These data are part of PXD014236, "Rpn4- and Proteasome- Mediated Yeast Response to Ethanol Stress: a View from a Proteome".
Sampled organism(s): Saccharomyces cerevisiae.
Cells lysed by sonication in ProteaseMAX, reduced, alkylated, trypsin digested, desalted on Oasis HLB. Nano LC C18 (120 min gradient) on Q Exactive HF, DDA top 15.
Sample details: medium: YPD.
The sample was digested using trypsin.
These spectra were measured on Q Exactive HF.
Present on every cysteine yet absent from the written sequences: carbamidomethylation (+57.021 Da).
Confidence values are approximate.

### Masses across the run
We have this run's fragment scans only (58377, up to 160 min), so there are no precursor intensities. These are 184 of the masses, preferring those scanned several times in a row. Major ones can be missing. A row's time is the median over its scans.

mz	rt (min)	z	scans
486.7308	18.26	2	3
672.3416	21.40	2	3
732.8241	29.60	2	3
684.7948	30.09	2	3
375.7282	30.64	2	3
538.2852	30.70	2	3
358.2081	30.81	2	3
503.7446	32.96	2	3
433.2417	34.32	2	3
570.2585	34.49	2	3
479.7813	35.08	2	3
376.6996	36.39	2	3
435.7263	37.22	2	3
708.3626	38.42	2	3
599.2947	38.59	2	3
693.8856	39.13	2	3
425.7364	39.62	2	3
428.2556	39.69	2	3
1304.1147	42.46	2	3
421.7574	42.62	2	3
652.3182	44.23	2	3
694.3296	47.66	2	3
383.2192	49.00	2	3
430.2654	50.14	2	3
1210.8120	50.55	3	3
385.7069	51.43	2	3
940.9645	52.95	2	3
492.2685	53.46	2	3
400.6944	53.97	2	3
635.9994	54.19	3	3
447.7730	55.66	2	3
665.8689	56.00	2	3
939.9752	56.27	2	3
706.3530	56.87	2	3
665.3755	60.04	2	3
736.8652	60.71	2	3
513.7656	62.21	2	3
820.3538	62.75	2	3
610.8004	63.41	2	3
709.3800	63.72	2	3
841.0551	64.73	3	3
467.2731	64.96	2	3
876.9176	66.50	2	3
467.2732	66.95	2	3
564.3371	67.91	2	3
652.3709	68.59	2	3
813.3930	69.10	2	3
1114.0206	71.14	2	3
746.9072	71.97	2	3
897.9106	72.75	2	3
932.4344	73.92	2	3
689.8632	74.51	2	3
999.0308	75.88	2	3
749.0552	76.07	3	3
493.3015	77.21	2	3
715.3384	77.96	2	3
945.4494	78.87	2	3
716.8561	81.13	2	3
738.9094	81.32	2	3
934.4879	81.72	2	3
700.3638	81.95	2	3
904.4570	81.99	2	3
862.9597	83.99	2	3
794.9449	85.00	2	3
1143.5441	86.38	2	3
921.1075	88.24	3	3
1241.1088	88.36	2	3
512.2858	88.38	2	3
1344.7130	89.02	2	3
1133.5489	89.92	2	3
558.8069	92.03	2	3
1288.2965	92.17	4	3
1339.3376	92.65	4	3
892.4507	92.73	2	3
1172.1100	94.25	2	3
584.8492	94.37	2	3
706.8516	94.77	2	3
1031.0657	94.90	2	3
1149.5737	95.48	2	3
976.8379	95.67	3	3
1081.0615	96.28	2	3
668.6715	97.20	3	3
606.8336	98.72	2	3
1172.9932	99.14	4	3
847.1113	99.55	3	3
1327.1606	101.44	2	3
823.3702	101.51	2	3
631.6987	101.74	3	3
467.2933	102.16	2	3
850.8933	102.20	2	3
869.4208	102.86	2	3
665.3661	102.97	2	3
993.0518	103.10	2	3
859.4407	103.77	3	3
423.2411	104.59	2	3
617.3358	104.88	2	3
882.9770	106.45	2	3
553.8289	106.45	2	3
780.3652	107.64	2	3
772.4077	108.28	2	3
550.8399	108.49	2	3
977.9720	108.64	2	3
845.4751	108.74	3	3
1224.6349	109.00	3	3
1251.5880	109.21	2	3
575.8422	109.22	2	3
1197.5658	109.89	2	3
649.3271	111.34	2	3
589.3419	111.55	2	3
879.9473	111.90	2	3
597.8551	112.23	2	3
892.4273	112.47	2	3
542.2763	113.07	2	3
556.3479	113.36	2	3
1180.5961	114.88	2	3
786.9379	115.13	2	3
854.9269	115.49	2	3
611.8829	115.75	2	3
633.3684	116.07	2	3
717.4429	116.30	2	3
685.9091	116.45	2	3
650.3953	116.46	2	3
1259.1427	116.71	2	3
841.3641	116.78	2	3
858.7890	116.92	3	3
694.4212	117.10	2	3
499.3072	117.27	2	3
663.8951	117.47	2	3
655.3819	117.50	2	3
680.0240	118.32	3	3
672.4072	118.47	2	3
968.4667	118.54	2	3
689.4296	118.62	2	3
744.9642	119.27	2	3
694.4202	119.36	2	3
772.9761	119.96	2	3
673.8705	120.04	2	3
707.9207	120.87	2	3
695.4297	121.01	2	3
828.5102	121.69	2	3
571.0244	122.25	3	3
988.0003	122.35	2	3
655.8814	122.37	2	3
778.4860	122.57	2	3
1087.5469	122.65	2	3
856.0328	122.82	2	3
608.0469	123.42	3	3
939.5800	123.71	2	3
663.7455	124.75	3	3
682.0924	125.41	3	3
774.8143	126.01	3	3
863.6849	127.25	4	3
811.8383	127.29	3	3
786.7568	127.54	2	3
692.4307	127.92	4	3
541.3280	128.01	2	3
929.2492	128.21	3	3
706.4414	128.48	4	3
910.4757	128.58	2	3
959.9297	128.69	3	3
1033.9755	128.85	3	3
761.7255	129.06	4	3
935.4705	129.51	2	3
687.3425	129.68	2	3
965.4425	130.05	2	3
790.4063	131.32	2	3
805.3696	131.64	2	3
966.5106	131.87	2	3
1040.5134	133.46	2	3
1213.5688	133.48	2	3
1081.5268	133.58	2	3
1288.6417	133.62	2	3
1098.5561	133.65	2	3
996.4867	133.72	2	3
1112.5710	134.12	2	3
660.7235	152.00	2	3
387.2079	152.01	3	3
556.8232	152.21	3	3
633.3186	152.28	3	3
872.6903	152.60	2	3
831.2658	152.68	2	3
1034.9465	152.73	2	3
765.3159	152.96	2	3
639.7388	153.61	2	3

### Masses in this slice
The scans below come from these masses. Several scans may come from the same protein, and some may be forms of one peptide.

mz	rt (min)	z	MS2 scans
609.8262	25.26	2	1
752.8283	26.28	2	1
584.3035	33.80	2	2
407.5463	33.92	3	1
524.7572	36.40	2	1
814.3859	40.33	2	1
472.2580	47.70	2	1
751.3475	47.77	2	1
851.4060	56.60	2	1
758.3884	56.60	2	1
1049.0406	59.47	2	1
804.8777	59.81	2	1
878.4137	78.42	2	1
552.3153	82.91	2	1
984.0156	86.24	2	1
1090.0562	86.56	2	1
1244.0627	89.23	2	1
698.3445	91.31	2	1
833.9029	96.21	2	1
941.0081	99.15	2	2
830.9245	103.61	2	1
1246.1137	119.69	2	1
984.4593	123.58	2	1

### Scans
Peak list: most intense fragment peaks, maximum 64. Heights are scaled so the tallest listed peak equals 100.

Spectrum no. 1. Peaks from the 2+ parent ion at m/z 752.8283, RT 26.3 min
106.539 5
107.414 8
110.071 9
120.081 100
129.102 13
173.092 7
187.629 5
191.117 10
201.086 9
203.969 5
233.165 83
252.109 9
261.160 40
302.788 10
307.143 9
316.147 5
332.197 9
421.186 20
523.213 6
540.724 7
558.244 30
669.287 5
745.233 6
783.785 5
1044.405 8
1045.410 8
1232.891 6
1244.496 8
Rank 1: LFAENDQEHNCK [almost certain]
Fragment annotation: y2 at 307.143 | y3 at 421.186 | y4 at 558.244 | y10 at 1244.496 | b2 at 261.160 | b3 at 332.197 | y1-H2O at 129.102 | a2 at 233.165 | internal-AE-CO at 173.092 | internal-AE at 201.086 | internal-HN at 252.109 | H immonium at 110.071 | F immonium at 120.081

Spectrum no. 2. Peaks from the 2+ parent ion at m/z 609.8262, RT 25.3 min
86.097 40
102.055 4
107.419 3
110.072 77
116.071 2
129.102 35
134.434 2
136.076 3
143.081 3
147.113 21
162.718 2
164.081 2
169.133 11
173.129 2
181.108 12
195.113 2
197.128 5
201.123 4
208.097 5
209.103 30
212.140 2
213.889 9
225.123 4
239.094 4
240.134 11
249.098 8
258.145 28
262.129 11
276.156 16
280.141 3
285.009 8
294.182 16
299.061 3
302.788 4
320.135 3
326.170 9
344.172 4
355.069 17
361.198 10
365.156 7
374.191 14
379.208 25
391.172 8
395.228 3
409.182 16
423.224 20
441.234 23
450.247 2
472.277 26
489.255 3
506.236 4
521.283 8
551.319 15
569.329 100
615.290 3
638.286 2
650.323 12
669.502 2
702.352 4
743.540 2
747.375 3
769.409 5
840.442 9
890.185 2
Rank 1: LQHAAEPPVEK [almost certain]
Fragment annotation: y1 at 147.113 | y2 at 276.156 | y4 at 472.277 | y5 at 569.329 | y7 at 769.409 | y8 at 840.442 | y9++ at 489.255 | b3 at 379.208 | b4 at 450.247 | b5 at 521.283 | b6 at 650.323 | b7 at 747.375 | b7++ at 374.191 | y1-H2O at 129.102 | y2-H2O at 258.145 | y5-H2O at 551.319 | b2-NH3 at 225.123 | b3-H2O at 361.198 | internal-AA at 143.081 | internal-PV-CO at 169.133 | internal-HA-CO at 181.108 | internal-PP at 195.113 | internal-PV at 197.128 | internal-HA at 209.103 | internal-HAA at 280.141 | internal-PPV at 294.182 | internal-PVE at 326.170 | internal-HAAE at 409.182 | internal-EPPV at 423.224 | L/I immonium at 86.097 | E immonium at 102.055 | H immonium at 110.072

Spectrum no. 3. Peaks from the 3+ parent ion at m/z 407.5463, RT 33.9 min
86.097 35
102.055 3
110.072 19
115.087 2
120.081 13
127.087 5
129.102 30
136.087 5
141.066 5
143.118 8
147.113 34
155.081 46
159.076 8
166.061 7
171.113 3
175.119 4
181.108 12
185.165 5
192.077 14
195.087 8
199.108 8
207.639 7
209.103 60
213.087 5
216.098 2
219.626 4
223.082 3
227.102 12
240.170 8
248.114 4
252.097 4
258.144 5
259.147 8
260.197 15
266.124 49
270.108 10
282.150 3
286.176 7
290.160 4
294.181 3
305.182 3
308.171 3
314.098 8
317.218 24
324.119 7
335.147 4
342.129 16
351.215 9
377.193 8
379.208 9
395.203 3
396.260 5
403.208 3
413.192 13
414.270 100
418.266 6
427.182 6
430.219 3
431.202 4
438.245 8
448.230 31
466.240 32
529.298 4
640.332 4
Rank 1: AHGLSPEDPGLK [almost certain]
Fragment annotation: y1 at 147.113 | y2 at 260.197 | y3 at 317.218 | y4 at 414.270 | y4++ at 207.639 | y5 at 529.298 | b2 at 209.103 | b3 at 266.124 | b4 at 379.208 | b5 at 466.240 | b6++ at 282.150 | y1-H2O at 129.102 | y4-H2O at 396.260 | y6-H2O at 640.332 | b3-H2O at 248.114 | b5-H2O at 448.230 | a2 at 181.108 | a4 at 351.215 | a5 at 438.245 | internal-PG-CO at 127.087 | internal-GL-CO at 143.118 | internal-PG at 155.081 | internal-GL at 171.113 | internal-HG at 195.087 | internal-PE-CO at 199.108 | internal-DP at 213.087 | internal-PE at 227.102 | internal-GLS at 258.144 | internal-DPG at 270.108 | internal-HGL at 308.171 | internal-PED-H2O at 324.119 | internal-PED at 342.129 | internal-HGLS at 395.203 | L/I immonium at 86.097 | E immonium at 102.055 | H immonium at 110.072

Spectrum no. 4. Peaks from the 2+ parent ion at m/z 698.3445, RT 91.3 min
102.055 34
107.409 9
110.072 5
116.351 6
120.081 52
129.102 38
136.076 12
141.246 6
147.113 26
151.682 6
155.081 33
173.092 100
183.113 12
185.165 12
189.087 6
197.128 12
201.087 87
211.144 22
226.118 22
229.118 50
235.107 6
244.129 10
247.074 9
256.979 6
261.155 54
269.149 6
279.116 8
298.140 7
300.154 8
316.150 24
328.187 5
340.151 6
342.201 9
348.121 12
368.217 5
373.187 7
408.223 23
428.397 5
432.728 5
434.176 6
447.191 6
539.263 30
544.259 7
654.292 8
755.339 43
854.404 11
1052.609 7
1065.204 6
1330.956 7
Rank 1: AELDLVTDMFNK [almost certain]
Fragment annotation: y1 at 147.113 | y2 at 261.155 | y3 at 408.223 | y4 at 539.263 | y5 at 654.292 | y6 at 755.339 | y7 at 854.404 | b2 at 201.087 | y1-H2O at 129.102 | y2-NH3 at 244.129 | a2 at 173.092 | internal-LD at 229.118 | internal-DM at 247.074 | internal-MF at 279.116 | internal-VTD-H2O at 298.140 | internal-VTD at 316.150 | internal-DLV at 328.187 | internal-LDL at 342.201 | internal-TDM at 348.121 | internal-VTDM at 447.191 | E immonium at 102.055 | F immonium at 120.081

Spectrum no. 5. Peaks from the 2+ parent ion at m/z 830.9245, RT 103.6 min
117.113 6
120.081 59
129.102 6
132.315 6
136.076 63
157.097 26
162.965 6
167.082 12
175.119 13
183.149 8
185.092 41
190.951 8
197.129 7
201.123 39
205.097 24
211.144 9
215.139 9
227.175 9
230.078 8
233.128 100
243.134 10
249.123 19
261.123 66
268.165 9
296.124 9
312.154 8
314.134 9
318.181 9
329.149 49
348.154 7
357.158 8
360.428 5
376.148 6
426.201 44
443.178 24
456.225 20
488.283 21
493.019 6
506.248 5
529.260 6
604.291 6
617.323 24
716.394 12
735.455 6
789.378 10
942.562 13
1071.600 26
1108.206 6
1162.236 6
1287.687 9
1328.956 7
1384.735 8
Rank 1: EFPSEEILVEALER [almost certain]
Fragment annotation: y1 at 175.119 | y4 at 488.283 | y5 at 617.323 | y6 at 716.394 | y8 at 942.562 | y9 at 1071.600 | y11 at 1287.687 | y12 at 1384.735 | a2 at 249.123 | internal-PSE-H2O at 296.124 | internal-PSE at 314.134 | internal-PSEE at 443.178 | F immonium at 120.081

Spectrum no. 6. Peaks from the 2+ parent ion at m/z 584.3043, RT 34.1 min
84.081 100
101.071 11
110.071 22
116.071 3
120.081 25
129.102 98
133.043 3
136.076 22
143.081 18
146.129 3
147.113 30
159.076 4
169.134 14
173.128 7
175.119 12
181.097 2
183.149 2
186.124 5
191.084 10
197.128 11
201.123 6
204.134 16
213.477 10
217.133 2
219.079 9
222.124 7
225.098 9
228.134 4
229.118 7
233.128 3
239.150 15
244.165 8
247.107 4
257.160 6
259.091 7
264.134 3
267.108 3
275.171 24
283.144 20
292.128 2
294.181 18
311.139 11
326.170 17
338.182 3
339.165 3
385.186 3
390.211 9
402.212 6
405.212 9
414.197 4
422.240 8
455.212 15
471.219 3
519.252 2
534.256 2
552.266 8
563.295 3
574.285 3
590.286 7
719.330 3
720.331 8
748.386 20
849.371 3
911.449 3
Rank 1: KQYPVEEFK [almost certain]
Fragment annotation: y1 at 147.113 | y2 at 294.181 | y4 at 552.266 | y5++ at 326.170 | y6 at 748.386 | y7 at 911.449 | b2 at 257.160 | y1-H2O at 129.102 | y3-H2O at 405.212 | y4-H2O at 534.256 | b2-H2O at 239.150 | b3-H2O at 402.212 | internal-PVEE at 455.212 | K-NH3 immonium at 84.081 | Q immonium at 101.071 | F immonium at 120.081 | Y immonium at 136.076

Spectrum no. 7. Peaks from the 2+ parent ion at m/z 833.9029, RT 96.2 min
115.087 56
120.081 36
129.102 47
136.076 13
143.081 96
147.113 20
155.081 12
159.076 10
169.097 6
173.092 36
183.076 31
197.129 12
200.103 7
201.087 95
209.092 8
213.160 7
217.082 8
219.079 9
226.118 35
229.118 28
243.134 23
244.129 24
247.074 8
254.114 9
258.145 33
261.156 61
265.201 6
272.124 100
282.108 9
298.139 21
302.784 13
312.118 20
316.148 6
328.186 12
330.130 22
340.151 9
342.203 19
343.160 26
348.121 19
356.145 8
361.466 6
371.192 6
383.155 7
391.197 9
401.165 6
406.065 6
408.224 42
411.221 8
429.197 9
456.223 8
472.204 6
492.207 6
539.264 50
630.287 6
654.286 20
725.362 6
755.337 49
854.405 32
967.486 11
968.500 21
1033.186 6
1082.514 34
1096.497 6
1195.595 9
Relative to scan 4, this peptide measures about 271.12 Da heavier. Shared peaks include that scan's y1, y2, y3, y4, y5, y6 and y7. Shifted by that mass: that scan's b2 to 472.204 (b5 here).
Rank 1: AAEAELDLVTDMFNK [almost certain]
Fragment annotation: y1 at 147.113 | y2 at 261.156 | y3 at 408.224 | y4 at 539.264 | y5 at 654.286 | y6 at 755.337 | y7 at 854.405 | y8 at 967.486 | y9 at 1082.514 | y10 at 1195.595 | b2 at 143.081 | b3 at 272.124 | b4 at 343.160 | b5 at 472.204 | y1-H2O at 129.102 | y3-NH3 at 391.197 | b3-H2O at 254.114 | a2 at 115.087 | a3 at 244.129 | internal-AE-CO at 173.092 | internal-AE-H2O at 183.076 | internal-AE at 201.087 | internal-LV at 213.160 | internal-TD at 217.082 | internal-DM-CO at 219.079 | internal-LD at 229.118 | internal-EL at 243.134 | internal-DM at 247.074 | internal-VTD-H2O at 298.139 | internal-EAE-H2O at 312.118 | internal-VTD at 316.148 | internal-DLV at 328.186 | internal-EAE at 330.130 | internal-LDL at 342.203 | internal-TDM at 348.121 | internal-AEAE at 401.165 | internal-AELD at 429.197 | F immonium at 120.081

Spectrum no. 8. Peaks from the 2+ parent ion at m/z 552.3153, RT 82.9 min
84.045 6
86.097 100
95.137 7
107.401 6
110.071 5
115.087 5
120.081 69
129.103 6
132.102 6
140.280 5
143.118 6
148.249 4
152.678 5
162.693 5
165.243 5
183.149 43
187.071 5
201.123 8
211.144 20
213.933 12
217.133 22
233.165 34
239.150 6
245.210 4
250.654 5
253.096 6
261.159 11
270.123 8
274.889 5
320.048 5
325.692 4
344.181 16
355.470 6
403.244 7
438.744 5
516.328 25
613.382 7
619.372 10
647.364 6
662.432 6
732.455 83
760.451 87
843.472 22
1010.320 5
Rank 1: LFVRPFPLD [highly likely]
Fragment annotation: y3 at 344.181 | y7 at 843.472 | b2 at 261.159 | b4 at 516.328 | b5 at 613.382 | b6 at 760.451 | a2 at 233.165 | a6 at 732.455 | internal-PL-CO at 183.149 | internal-PL at 211.144 | internal-FVR at 403.244 | L/I immonium at 86.097 | F immonium at 120.081

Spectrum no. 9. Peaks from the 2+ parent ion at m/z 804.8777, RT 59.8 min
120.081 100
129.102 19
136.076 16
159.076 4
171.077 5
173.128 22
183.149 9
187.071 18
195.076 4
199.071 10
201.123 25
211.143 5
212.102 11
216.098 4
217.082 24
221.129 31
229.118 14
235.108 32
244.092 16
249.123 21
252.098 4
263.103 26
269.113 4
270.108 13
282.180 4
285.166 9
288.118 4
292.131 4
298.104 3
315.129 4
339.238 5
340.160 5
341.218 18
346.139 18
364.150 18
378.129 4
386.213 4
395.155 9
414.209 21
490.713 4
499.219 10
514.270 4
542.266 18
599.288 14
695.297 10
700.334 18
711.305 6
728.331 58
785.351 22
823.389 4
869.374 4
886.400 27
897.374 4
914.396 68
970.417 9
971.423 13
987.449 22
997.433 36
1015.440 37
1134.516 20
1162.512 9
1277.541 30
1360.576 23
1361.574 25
Rank 1: RQEQGEGETFDTVI [almost certain]
Fragment annotation: b2 at 285.166 | b3 at 414.209 | b4 at 542.266 | b5 at 599.288 | b6 at 728.331 | b7 at 785.351 | b8 at 914.396 | b9 at 1015.440 | b10 at 1162.512 | b11 at 1277.541 | b6-NH3 at 711.305 | b8-NH3 at 897.374 | b9-H2O at 997.433 | b9-H2O++ at 499.219 | b12-H2O at 1360.576 | a3 at 386.213 | a4 at 514.270 | a6 at 700.334 | a8 at 886.400 | a9 at 987.449 | a10 at 1134.516 | internal-GE-CO at 159.076 | internal-TV-CO at 173.128 | internal-GE at 187.071 | internal-DT-H2O at 199.071 | internal-TV at 201.123 | internal-DT at 217.082 | internal-TF-CO at 221.129 | internal-FD-CO at 235.108 | internal-GEG at 244.092 | internal-TF at 249.123 | internal-FD at 263.103 | internal-GET-H2O at 270.108 | internal-GET at 288.118 | internal-EQG at 315.129 | internal-TFD-H2O at 346.139 | internal-TFD at 364.150 | F immonium at 120.081 | b12-H2O isotope at 1361.574

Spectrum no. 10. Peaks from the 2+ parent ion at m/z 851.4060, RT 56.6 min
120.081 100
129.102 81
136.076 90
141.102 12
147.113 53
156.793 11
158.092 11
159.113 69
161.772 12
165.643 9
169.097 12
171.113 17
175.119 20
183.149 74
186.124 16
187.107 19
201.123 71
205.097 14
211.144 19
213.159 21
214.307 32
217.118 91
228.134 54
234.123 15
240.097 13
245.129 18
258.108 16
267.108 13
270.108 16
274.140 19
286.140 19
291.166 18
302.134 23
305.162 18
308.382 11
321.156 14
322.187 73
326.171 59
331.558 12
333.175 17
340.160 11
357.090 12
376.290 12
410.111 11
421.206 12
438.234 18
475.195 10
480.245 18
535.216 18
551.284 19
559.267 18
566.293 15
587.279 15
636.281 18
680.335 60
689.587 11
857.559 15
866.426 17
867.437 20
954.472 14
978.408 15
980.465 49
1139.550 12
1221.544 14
Rank 1: ISTDPAHNLSDAFGEK [almost certain]
Fragment annotation: y1 at 147.113 | y3 at 333.175 | y4 at 480.245 | y5 at 551.284 | y8 at 866.426 | y9 at 980.465 | y10++ at 559.267 | b2 at 201.123 | y1-H2O at 129.102 | F immonium at 120.081

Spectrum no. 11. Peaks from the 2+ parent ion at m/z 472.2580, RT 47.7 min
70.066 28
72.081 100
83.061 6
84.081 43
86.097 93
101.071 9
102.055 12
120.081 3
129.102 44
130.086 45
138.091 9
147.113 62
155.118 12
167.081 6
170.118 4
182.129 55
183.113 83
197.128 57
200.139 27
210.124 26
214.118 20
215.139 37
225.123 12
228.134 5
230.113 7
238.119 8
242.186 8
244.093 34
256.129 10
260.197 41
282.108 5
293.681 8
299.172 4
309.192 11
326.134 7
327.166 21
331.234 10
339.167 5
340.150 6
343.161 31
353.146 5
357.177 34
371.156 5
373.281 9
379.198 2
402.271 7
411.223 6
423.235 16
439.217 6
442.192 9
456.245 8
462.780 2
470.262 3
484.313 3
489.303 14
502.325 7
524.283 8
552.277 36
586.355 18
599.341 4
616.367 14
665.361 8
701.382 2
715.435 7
Rank 1: EIDPSAALK [almost certain]
Fragment annotation: y1 at 147.113 | y2 at 260.197 | y3 at 331.234 | y4 at 402.271 | y5 at 489.303 | y6 at 586.355 | y6++ at 293.681 | y7 at 701.382 | y1-H2O at 129.102 | y1-NH3 at 130.086 | y2-H2O at 242.186 | b2-H2O at 225.123 | b3-H2O at 340.150 | a1 at 102.055 | a2 at 215.139 | internal-SAA at 230.113 | internal-PSA-H2O at 238.119 | internal-PSA at 256.129 | internal-PSAA at 327.166 | internal-DPSA at 371.156 | P immonium at 70.066 | K-NH3 immonium at 84.081 | L/I immonium at 86.097

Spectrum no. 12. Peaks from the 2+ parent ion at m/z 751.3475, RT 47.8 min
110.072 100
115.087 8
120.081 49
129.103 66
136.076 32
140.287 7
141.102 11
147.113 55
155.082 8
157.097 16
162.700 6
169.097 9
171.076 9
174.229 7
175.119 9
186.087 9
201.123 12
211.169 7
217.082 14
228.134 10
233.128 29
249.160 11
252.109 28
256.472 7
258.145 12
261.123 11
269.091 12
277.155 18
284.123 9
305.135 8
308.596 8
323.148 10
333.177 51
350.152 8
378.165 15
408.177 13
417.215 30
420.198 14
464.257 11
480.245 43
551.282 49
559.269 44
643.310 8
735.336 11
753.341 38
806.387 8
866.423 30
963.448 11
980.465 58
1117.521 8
Against scan 10, the neutral mass is about 200.12 Da lighter. The peaks in common include that scan's y1, y3, y4, y5, y8, y9 and y10++.
Rank 1: TDPAHNLSDAFGEK [almost certain]
Fragment annotation: y1 at 147.113 | y3 at 333.177 | y4 at 480.245 | y5 at 551.282 | y7 at 753.341 | y8 at 866.423 | y9 at 980.465 | y10 at 1117.521 | y10++ at 559.269 | y12++ at 643.310 | b2 at 217.082 | y1-H2O at 129.103 | y2-H2O at 258.145 | y7-H2O at 735.336 | y9-NH3 at 963.448 | internal-PA-CO at 141.102 | internal-PA at 169.097 | internal-LS at 201.123 | internal-NL at 228.134 | internal-HN at 252.109 | internal-DPA at 284.123 | internal-AHN at 323.148 | internal-PAHN at 420.198 | H immonium at 110.072 | F immonium at 120.081

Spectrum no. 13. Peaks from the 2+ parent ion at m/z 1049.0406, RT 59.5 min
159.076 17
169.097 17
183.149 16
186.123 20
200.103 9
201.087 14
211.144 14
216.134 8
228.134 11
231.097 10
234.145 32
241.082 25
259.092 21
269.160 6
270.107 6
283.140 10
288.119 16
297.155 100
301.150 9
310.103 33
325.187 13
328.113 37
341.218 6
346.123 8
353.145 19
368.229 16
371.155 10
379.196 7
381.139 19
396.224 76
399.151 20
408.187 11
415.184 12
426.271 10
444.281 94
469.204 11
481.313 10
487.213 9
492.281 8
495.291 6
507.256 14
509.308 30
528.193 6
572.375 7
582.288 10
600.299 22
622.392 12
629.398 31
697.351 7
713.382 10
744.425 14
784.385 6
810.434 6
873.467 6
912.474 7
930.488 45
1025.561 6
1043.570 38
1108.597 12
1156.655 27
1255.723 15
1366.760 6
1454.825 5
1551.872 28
Rank 1: EESAEPAQVILGEDGKPLSK [almost certain]
Fragment annotation: y2 at 234.145 | y4 at 444.281 | y5 at 572.375 | y6 at 629.398 | y7 at 744.425 | y8 at 873.467 | y9 at 930.488 | y10 at 1043.570 | y11 at 1156.655 | y12 at 1255.723 | y14 at 1454.825 | y15 at 1551.872 | b2 at 259.092 | b3 at 346.123 | y2-H2O at 216.134 | y4-H2O at 426.271 | y9-H2O at 912.474 | y10-H2O at 1025.561 | y13-NH3 at 1366.760 | b2-H2O at 241.082 | b3-H2O at 328.113 | b4-H2O at 399.151 | b5-H2O at 528.193 | a2 at 231.097 | internal-SA at 159.076 | internal-PA at 169.097 | internal-PL-CO at 183.149 | internal-GK at 186.123 | internal-AQ at 200.103 | internal-AE at 201.087 | internal-PL at 211.144 | internal-QV at 228.134 | internal-ESA-H2O at 270.107 | internal-ESA at 288.119 | internal-PAQ at 297.155 | internal-DGK at 301.150 | internal-QVI at 341.218 | internal-PAQV at 396.224 | internal-LGED at 415.184 | internal-PAQVI at 509.308 | internal-PAQVIL at 622.392

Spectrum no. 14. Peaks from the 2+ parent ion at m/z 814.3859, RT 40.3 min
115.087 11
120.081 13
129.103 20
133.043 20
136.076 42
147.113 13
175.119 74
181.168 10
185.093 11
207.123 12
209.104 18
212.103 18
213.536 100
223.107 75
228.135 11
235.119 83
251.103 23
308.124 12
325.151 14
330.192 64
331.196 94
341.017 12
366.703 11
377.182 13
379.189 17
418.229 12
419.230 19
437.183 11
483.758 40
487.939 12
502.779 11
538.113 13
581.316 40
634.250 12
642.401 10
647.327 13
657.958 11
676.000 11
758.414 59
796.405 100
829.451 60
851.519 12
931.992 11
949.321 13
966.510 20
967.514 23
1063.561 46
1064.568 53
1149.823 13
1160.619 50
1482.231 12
Rank 1: SYGCPPHAGGGIGLER [almost certain]
Fragment annotation: y1 at 175.119 | y8 at 758.414 | y9 at 829.451 | y10 at 966.510 | y10++ at 483.758 | y11 at 1063.561 | y12 at 1160.619 | b2 at 251.103 | b3 at 308.124 | a2 at 223.107 | internal-GGI at 228.135 | C(cam) immonium at 133.043 | Y immonium at 136.076 | y10 isotope at 967.514 | y11 isotope at 1064.568

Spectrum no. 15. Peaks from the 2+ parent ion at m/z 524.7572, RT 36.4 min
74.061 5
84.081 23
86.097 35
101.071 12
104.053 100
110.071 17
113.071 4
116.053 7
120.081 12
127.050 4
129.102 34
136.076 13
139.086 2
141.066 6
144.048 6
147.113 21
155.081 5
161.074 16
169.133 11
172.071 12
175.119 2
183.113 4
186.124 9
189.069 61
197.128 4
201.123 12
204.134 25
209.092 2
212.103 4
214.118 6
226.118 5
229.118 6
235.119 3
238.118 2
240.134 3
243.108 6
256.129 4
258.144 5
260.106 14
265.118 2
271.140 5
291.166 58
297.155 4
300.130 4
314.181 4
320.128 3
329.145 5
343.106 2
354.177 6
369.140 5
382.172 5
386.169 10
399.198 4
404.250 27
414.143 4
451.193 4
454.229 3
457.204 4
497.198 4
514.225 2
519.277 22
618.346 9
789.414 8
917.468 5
Rank 1: MGAGNVDISGK [almost certain]
Fragment annotation: y1 at 147.113 | y2 at 204.134 | y3 at 291.166 | y4 at 404.250 | y5 at 519.277 | y6 at 618.346 | y8 at 789.414 | y10 at 917.468 | b2 at 189.069 | b3 at 260.106 | y1-H2O at 129.102 | y2-H2O at 186.124 | b5-NH3 at 414.143 | a2 at 161.074 | internal-GN at 172.071 | internal-IS-H2O at 183.113 | internal-IS at 201.123 | internal-NV at 214.118 | internal-DI at 229.118 | internal-ISG-H2O at 240.134 | internal-AGN at 243.108 | internal-ISG at 258.144 | internal-GNV at 271.140 | internal-GAGN at 300.130 | internal-NVD at 329.145 | internal-GNVD at 386.169 | K-NH3 immonium at 84.081 | L/I immonium at 86.097 | M immonium at 104.053

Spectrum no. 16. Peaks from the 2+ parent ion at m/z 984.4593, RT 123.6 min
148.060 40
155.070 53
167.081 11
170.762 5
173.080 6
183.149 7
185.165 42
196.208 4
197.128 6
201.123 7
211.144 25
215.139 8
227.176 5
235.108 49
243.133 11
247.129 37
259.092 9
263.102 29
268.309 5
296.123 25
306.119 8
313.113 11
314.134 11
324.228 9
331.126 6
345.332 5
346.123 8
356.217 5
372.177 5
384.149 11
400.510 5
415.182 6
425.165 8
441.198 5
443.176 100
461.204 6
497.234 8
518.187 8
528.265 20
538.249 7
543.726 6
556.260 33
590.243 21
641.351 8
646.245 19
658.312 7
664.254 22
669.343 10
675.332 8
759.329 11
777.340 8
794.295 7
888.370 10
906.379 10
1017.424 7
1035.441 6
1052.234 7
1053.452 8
Rank 1: DFDGTGALEFPSEEILVE [highly likely]
Fragment annotation: y1 at 148.060 | y2 at 247.129 | b2 at 263.102 | b7 at 664.254 | b8 at 777.340 | b9 at 906.379 | b10 at 1053.452 | b5-H2O at 518.187 | b7-H2O at 646.245 | b8-H2O at 759.329 | b9-H2O at 888.370 | b10-H2O at 1035.441 | a2 at 235.108 | internal-PSE-H2O at 296.123 | internal-PSE at 314.134 | internal-DGTG at 331.126 | internal-SEE at 346.123 | internal-EIL at 356.217 | internal-EEI at 372.177 | internal-PSEE at 443.176 | internal-EFPS at 461.204 | internal-PSEEI at 556.260 | internal-PSEEIL at 669.343

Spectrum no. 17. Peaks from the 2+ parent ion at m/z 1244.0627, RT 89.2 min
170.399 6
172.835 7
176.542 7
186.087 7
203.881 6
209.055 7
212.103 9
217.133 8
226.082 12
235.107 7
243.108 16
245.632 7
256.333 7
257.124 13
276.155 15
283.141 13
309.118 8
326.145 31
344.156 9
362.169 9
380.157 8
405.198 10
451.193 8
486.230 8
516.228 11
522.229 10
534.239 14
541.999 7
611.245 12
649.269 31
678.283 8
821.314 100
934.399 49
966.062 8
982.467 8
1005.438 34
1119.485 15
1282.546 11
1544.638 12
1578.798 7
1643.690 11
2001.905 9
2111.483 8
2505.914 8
Rank 1: AANQTASSIVDFYNAIGDDEEEK [almost certain]
Fragment annotation: y2 at 276.155 | y3 at 405.198 | y4 at 534.239 | y5 at 649.269 | y7 at 821.314 | y8 at 934.399 | y9 at 1005.438 | y10 at 1119.485 | y11 at 1282.546 | y13 at 1544.638 | y14 at 1643.690 | y18 at 2001.905 | b3 at 257.124 | b5 at 486.230 | y4-H2O at 516.228 | internal-AN at 186.087 | internal-NQ at 243.108 | internal-NQT-H2O at 326.145 | internal-NQT at 344.156 | internal-VDF at 362.169

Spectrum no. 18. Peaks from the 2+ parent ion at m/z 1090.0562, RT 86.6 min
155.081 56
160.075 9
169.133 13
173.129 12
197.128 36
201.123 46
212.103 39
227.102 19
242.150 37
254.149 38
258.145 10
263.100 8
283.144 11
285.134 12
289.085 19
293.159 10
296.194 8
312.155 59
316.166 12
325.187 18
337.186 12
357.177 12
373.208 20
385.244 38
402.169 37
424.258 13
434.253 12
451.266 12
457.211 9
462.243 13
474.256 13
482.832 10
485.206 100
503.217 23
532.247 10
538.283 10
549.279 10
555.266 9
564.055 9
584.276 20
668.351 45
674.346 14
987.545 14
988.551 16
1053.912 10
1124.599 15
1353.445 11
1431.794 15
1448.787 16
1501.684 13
Rank 1: [Acetyl]-MDLTVEPNLHSLITSTTHK [highly likely]
Fragment annotation: y6 at 674.346 | y9 at 987.545 | y10 at 1124.599 | y13 at 1448.787 | b2 at 289.085 | b3 at 402.169 | b4 at 503.217 | b4-H2O at 485.206 | b5-H2O at 584.276 | internal-PNL at 325.187 | internal-LHSL at 451.266 | internal-PNLH at 462.243 | internal-PNLHS at 549.279 | y9 isotope at 988.551

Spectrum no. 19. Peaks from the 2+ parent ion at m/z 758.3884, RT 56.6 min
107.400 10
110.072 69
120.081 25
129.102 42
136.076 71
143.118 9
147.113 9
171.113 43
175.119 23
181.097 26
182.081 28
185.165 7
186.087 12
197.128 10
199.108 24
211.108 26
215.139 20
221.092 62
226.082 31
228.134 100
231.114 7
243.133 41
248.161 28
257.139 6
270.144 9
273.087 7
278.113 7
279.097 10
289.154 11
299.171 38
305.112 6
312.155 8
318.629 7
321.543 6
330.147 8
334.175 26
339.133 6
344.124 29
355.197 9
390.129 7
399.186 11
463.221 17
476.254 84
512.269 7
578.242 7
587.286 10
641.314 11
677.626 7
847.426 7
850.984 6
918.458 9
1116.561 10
Rank 1: LNATPTAELEPMTK [almost certain]
Fragment annotation: y1 at 147.113 | y2 at 248.161 | y4 at 476.254 | y7 at 847.426 | y8 at 918.458 | y10 at 1116.561 | b2 at 228.134 | b3 at 299.171 | y1-H2O at 129.102 | y5-H2O at 587.286 | b2-NH3 at 211.108 | internal-ATP at 270.144 | internal-PMT at 330.147 | internal-PTAE at 399.186 | internal-PTAEL at 512.269 | internal-PTAELE at 641.314

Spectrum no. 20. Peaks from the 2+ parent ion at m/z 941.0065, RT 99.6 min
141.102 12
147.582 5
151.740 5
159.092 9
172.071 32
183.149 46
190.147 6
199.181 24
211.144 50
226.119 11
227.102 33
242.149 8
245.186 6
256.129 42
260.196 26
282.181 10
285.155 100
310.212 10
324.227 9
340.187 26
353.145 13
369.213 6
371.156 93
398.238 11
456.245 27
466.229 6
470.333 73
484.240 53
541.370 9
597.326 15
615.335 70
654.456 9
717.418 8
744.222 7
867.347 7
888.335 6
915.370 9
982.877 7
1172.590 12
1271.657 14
Rank 1: NGILVGQEDWDLAPIIK [highly likely]
Fragment annotation: y2 at 260.196 | y4 at 470.333 | y5 at 541.370 | y6 at 654.456 | b2 at 172.071 | b3 at 285.155 | b4 at 398.238 | internal-LAP at 282.181 | internal-PII at 324.227 | W immonium at 159.092

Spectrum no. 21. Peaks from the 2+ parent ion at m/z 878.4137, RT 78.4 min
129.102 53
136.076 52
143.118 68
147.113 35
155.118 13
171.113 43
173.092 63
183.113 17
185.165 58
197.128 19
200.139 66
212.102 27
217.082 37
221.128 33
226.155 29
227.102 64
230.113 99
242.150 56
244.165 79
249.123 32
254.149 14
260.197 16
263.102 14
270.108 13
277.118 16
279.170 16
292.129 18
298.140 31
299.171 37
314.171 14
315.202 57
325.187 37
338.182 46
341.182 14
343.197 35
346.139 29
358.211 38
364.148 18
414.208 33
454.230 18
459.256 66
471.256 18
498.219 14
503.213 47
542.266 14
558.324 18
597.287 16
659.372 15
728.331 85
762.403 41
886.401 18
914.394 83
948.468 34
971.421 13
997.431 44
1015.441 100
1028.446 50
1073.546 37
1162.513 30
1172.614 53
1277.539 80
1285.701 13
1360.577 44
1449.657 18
Relative to scan 9, this peptide measures about 147.07 Da heavier. The peaks in common include scan 9's b3, b4, b6, b8, b9, b10 and b11.
Rank 1: RQEQGEGETFDTVIF [almost certain]
Fragment annotation: y2 at 279.170 | b3 at 414.208 | b4 at 542.266 | b6 at 728.331 | b8 at 914.394 | b9 at 1015.441 | b10 at 1162.513 | b11 at 1277.539 | b9-H2O at 997.431 | b12-H2O at 1360.577 | a8 at 886.401 | internal-TFD-H2O at 346.139 | internal-TFD at 364.148

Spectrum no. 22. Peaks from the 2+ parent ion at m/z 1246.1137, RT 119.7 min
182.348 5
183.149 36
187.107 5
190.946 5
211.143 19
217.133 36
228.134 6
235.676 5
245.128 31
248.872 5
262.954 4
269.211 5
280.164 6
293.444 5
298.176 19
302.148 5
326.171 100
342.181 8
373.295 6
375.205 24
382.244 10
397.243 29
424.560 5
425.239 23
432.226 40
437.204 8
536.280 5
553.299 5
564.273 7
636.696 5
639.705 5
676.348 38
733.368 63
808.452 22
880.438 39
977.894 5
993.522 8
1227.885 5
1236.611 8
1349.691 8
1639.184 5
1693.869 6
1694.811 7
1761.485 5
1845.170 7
Rank 1: PFPLDVQESELNEIFGPFGPMK [almost certain]
Fragment annotation: y3 at 375.205 | y4 at 432.226 | y6 at 676.348 | y7 at 733.368 | y8 at 880.438 | y9 at 993.522 | y11 at 1236.611 | y12 at 1349.691 | y15 at 1694.811 | b2 at 245.128 | b3 at 342.181 | a2 at 217.133 | internal-PL-CO at 183.149 | internal-PL at 211.143 | internal-VQ at 228.134 | internal-FGP at 302.148 | internal-PLD at 326.171 | internal-PLDV at 425.239 | internal-PLDVQ at 553.299

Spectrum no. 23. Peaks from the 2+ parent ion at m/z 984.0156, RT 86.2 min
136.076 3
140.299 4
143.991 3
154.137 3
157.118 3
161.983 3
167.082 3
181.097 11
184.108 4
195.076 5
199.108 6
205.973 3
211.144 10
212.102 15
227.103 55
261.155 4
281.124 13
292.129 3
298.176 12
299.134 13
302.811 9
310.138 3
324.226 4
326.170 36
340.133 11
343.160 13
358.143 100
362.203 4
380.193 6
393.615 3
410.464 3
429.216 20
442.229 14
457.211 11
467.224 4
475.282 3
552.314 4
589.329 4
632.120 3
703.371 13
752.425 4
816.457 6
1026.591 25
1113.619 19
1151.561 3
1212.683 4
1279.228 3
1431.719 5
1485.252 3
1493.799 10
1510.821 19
Rank 1: MPEVPNSVSPLLNNLTNK [almost certain]
Fragment annotation: y2 at 261.155 | y3 at 362.203 | y4 at 475.282 | y5 at 589.329 | y6 at 703.371 | y7 at 816.457 | y9 at 1026.591 | y10 at 1113.619 | y11 at 1212.683 | y14 at 1510.821 | b3 at 358.143 | b4 at 457.211 | b11 at 1151.561 | y14-NH3 at 1493.799 | b3-H2O at 340.133 | a4 at 429.216 | internal-PN-CO at 184.108 | internal-PE-CO at 199.108 | internal-PL at 211.144 | internal-PN at 212.102 | internal-PE at 227.103 | internal-PNS-H2O at 281.124 | internal-SPL at 298.176 | internal-PNS at 299.134 | internal-PLL at 324.226 | internal-PEV at 326.170 | internal-PLLNN at 552.314

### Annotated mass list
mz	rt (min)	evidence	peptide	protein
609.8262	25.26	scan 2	LQHAAEPPVEK	HMO1
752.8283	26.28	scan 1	LFAENDQEHNCK	GET3
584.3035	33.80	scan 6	KQYPVEEFK	DPS1
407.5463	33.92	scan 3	AHGLSPEDPGLK	DPS1
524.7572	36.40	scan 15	MGAGNVDISGK	GET3
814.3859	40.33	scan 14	SYGCPPHAGGGIGLER	DPS1
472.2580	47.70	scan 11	EIDPSAALK	GET3
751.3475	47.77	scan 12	TDPAHNLSDAFGEK	GET3
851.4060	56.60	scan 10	ISTDPAHNLSDAFGEK	GET3
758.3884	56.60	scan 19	LNATPTAELEPMTK	QNS1
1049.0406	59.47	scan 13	EESAEPAQVILGEDGKPLSK	DPS1
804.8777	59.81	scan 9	RQEQGEGETFDTVI	GET3
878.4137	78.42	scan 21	RQEQGEGETFDTVIF	GET3
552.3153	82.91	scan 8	LFVRPFPLD	NPL3
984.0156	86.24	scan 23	MPEVPNSVSPLLNNLTNK	SXM1
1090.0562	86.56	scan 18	[Acetyl]-MDLTVEPNLHSLITSTTHK	GET3
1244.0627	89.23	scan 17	AANQTASSIVDFYNAIGDDEEEK	HMO1
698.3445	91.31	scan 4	AELDLVTDMFNK	TIM10
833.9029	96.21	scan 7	AAEAELDLVTDMFNK	TIM10
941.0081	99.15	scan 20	NGILVGQEDWDLAPIIK	SXM1
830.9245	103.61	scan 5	EFPSEEILVEALER	NPL3
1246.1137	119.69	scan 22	PFPLDVQESELNEIFGPFGPMK	NPL3
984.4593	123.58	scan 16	DFDGTGALEFPSEEILVE	NPL3

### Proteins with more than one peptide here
- Scans 1, 9, 10, 11, 12, 15, 18 and 21: 8 peptides of ATPase GET3 (GET3, Q12154). These scans cover residues 1-19, 54-69, 87-95, 151-165, 205-215 and 275-286 of its 354 residues.
- Scans 2 and 17: 2 peptides of High mobility group protein 1 (HMO1, Q03973). These scans cover residues 26-48 and 207-217 of its 246 residues.
- Scans 3, 6, 13 and 14: 4 peptides of Aspartate--tRNA ligase, cytoplasmic (DPS1, P04802). These scans cover residues 12-31, 382-390, 498-509 and 516-531 of its 557 residues.
- Scans 4 and 7: 2 peptides of Mitochondrial import inner membrane translocase subunit TIM10 (TIM10, P87108). These scans cover residues 21-35 of its 93 residues.
- Scans 5, 8, 16 and 22: 4 peptides of Serine/arginine (SR)-type shuttling mRNA binding protein NPL3 (NPL3, Q01560). These scans cover residues 127-152 and 236-257 of its 414 residues.
- Scans 20 and 23: 2 peptides of Importin beta SMX1 (SXM1, Q04175). These scans cover residues 113-129 and 829-846 of its 944 residues.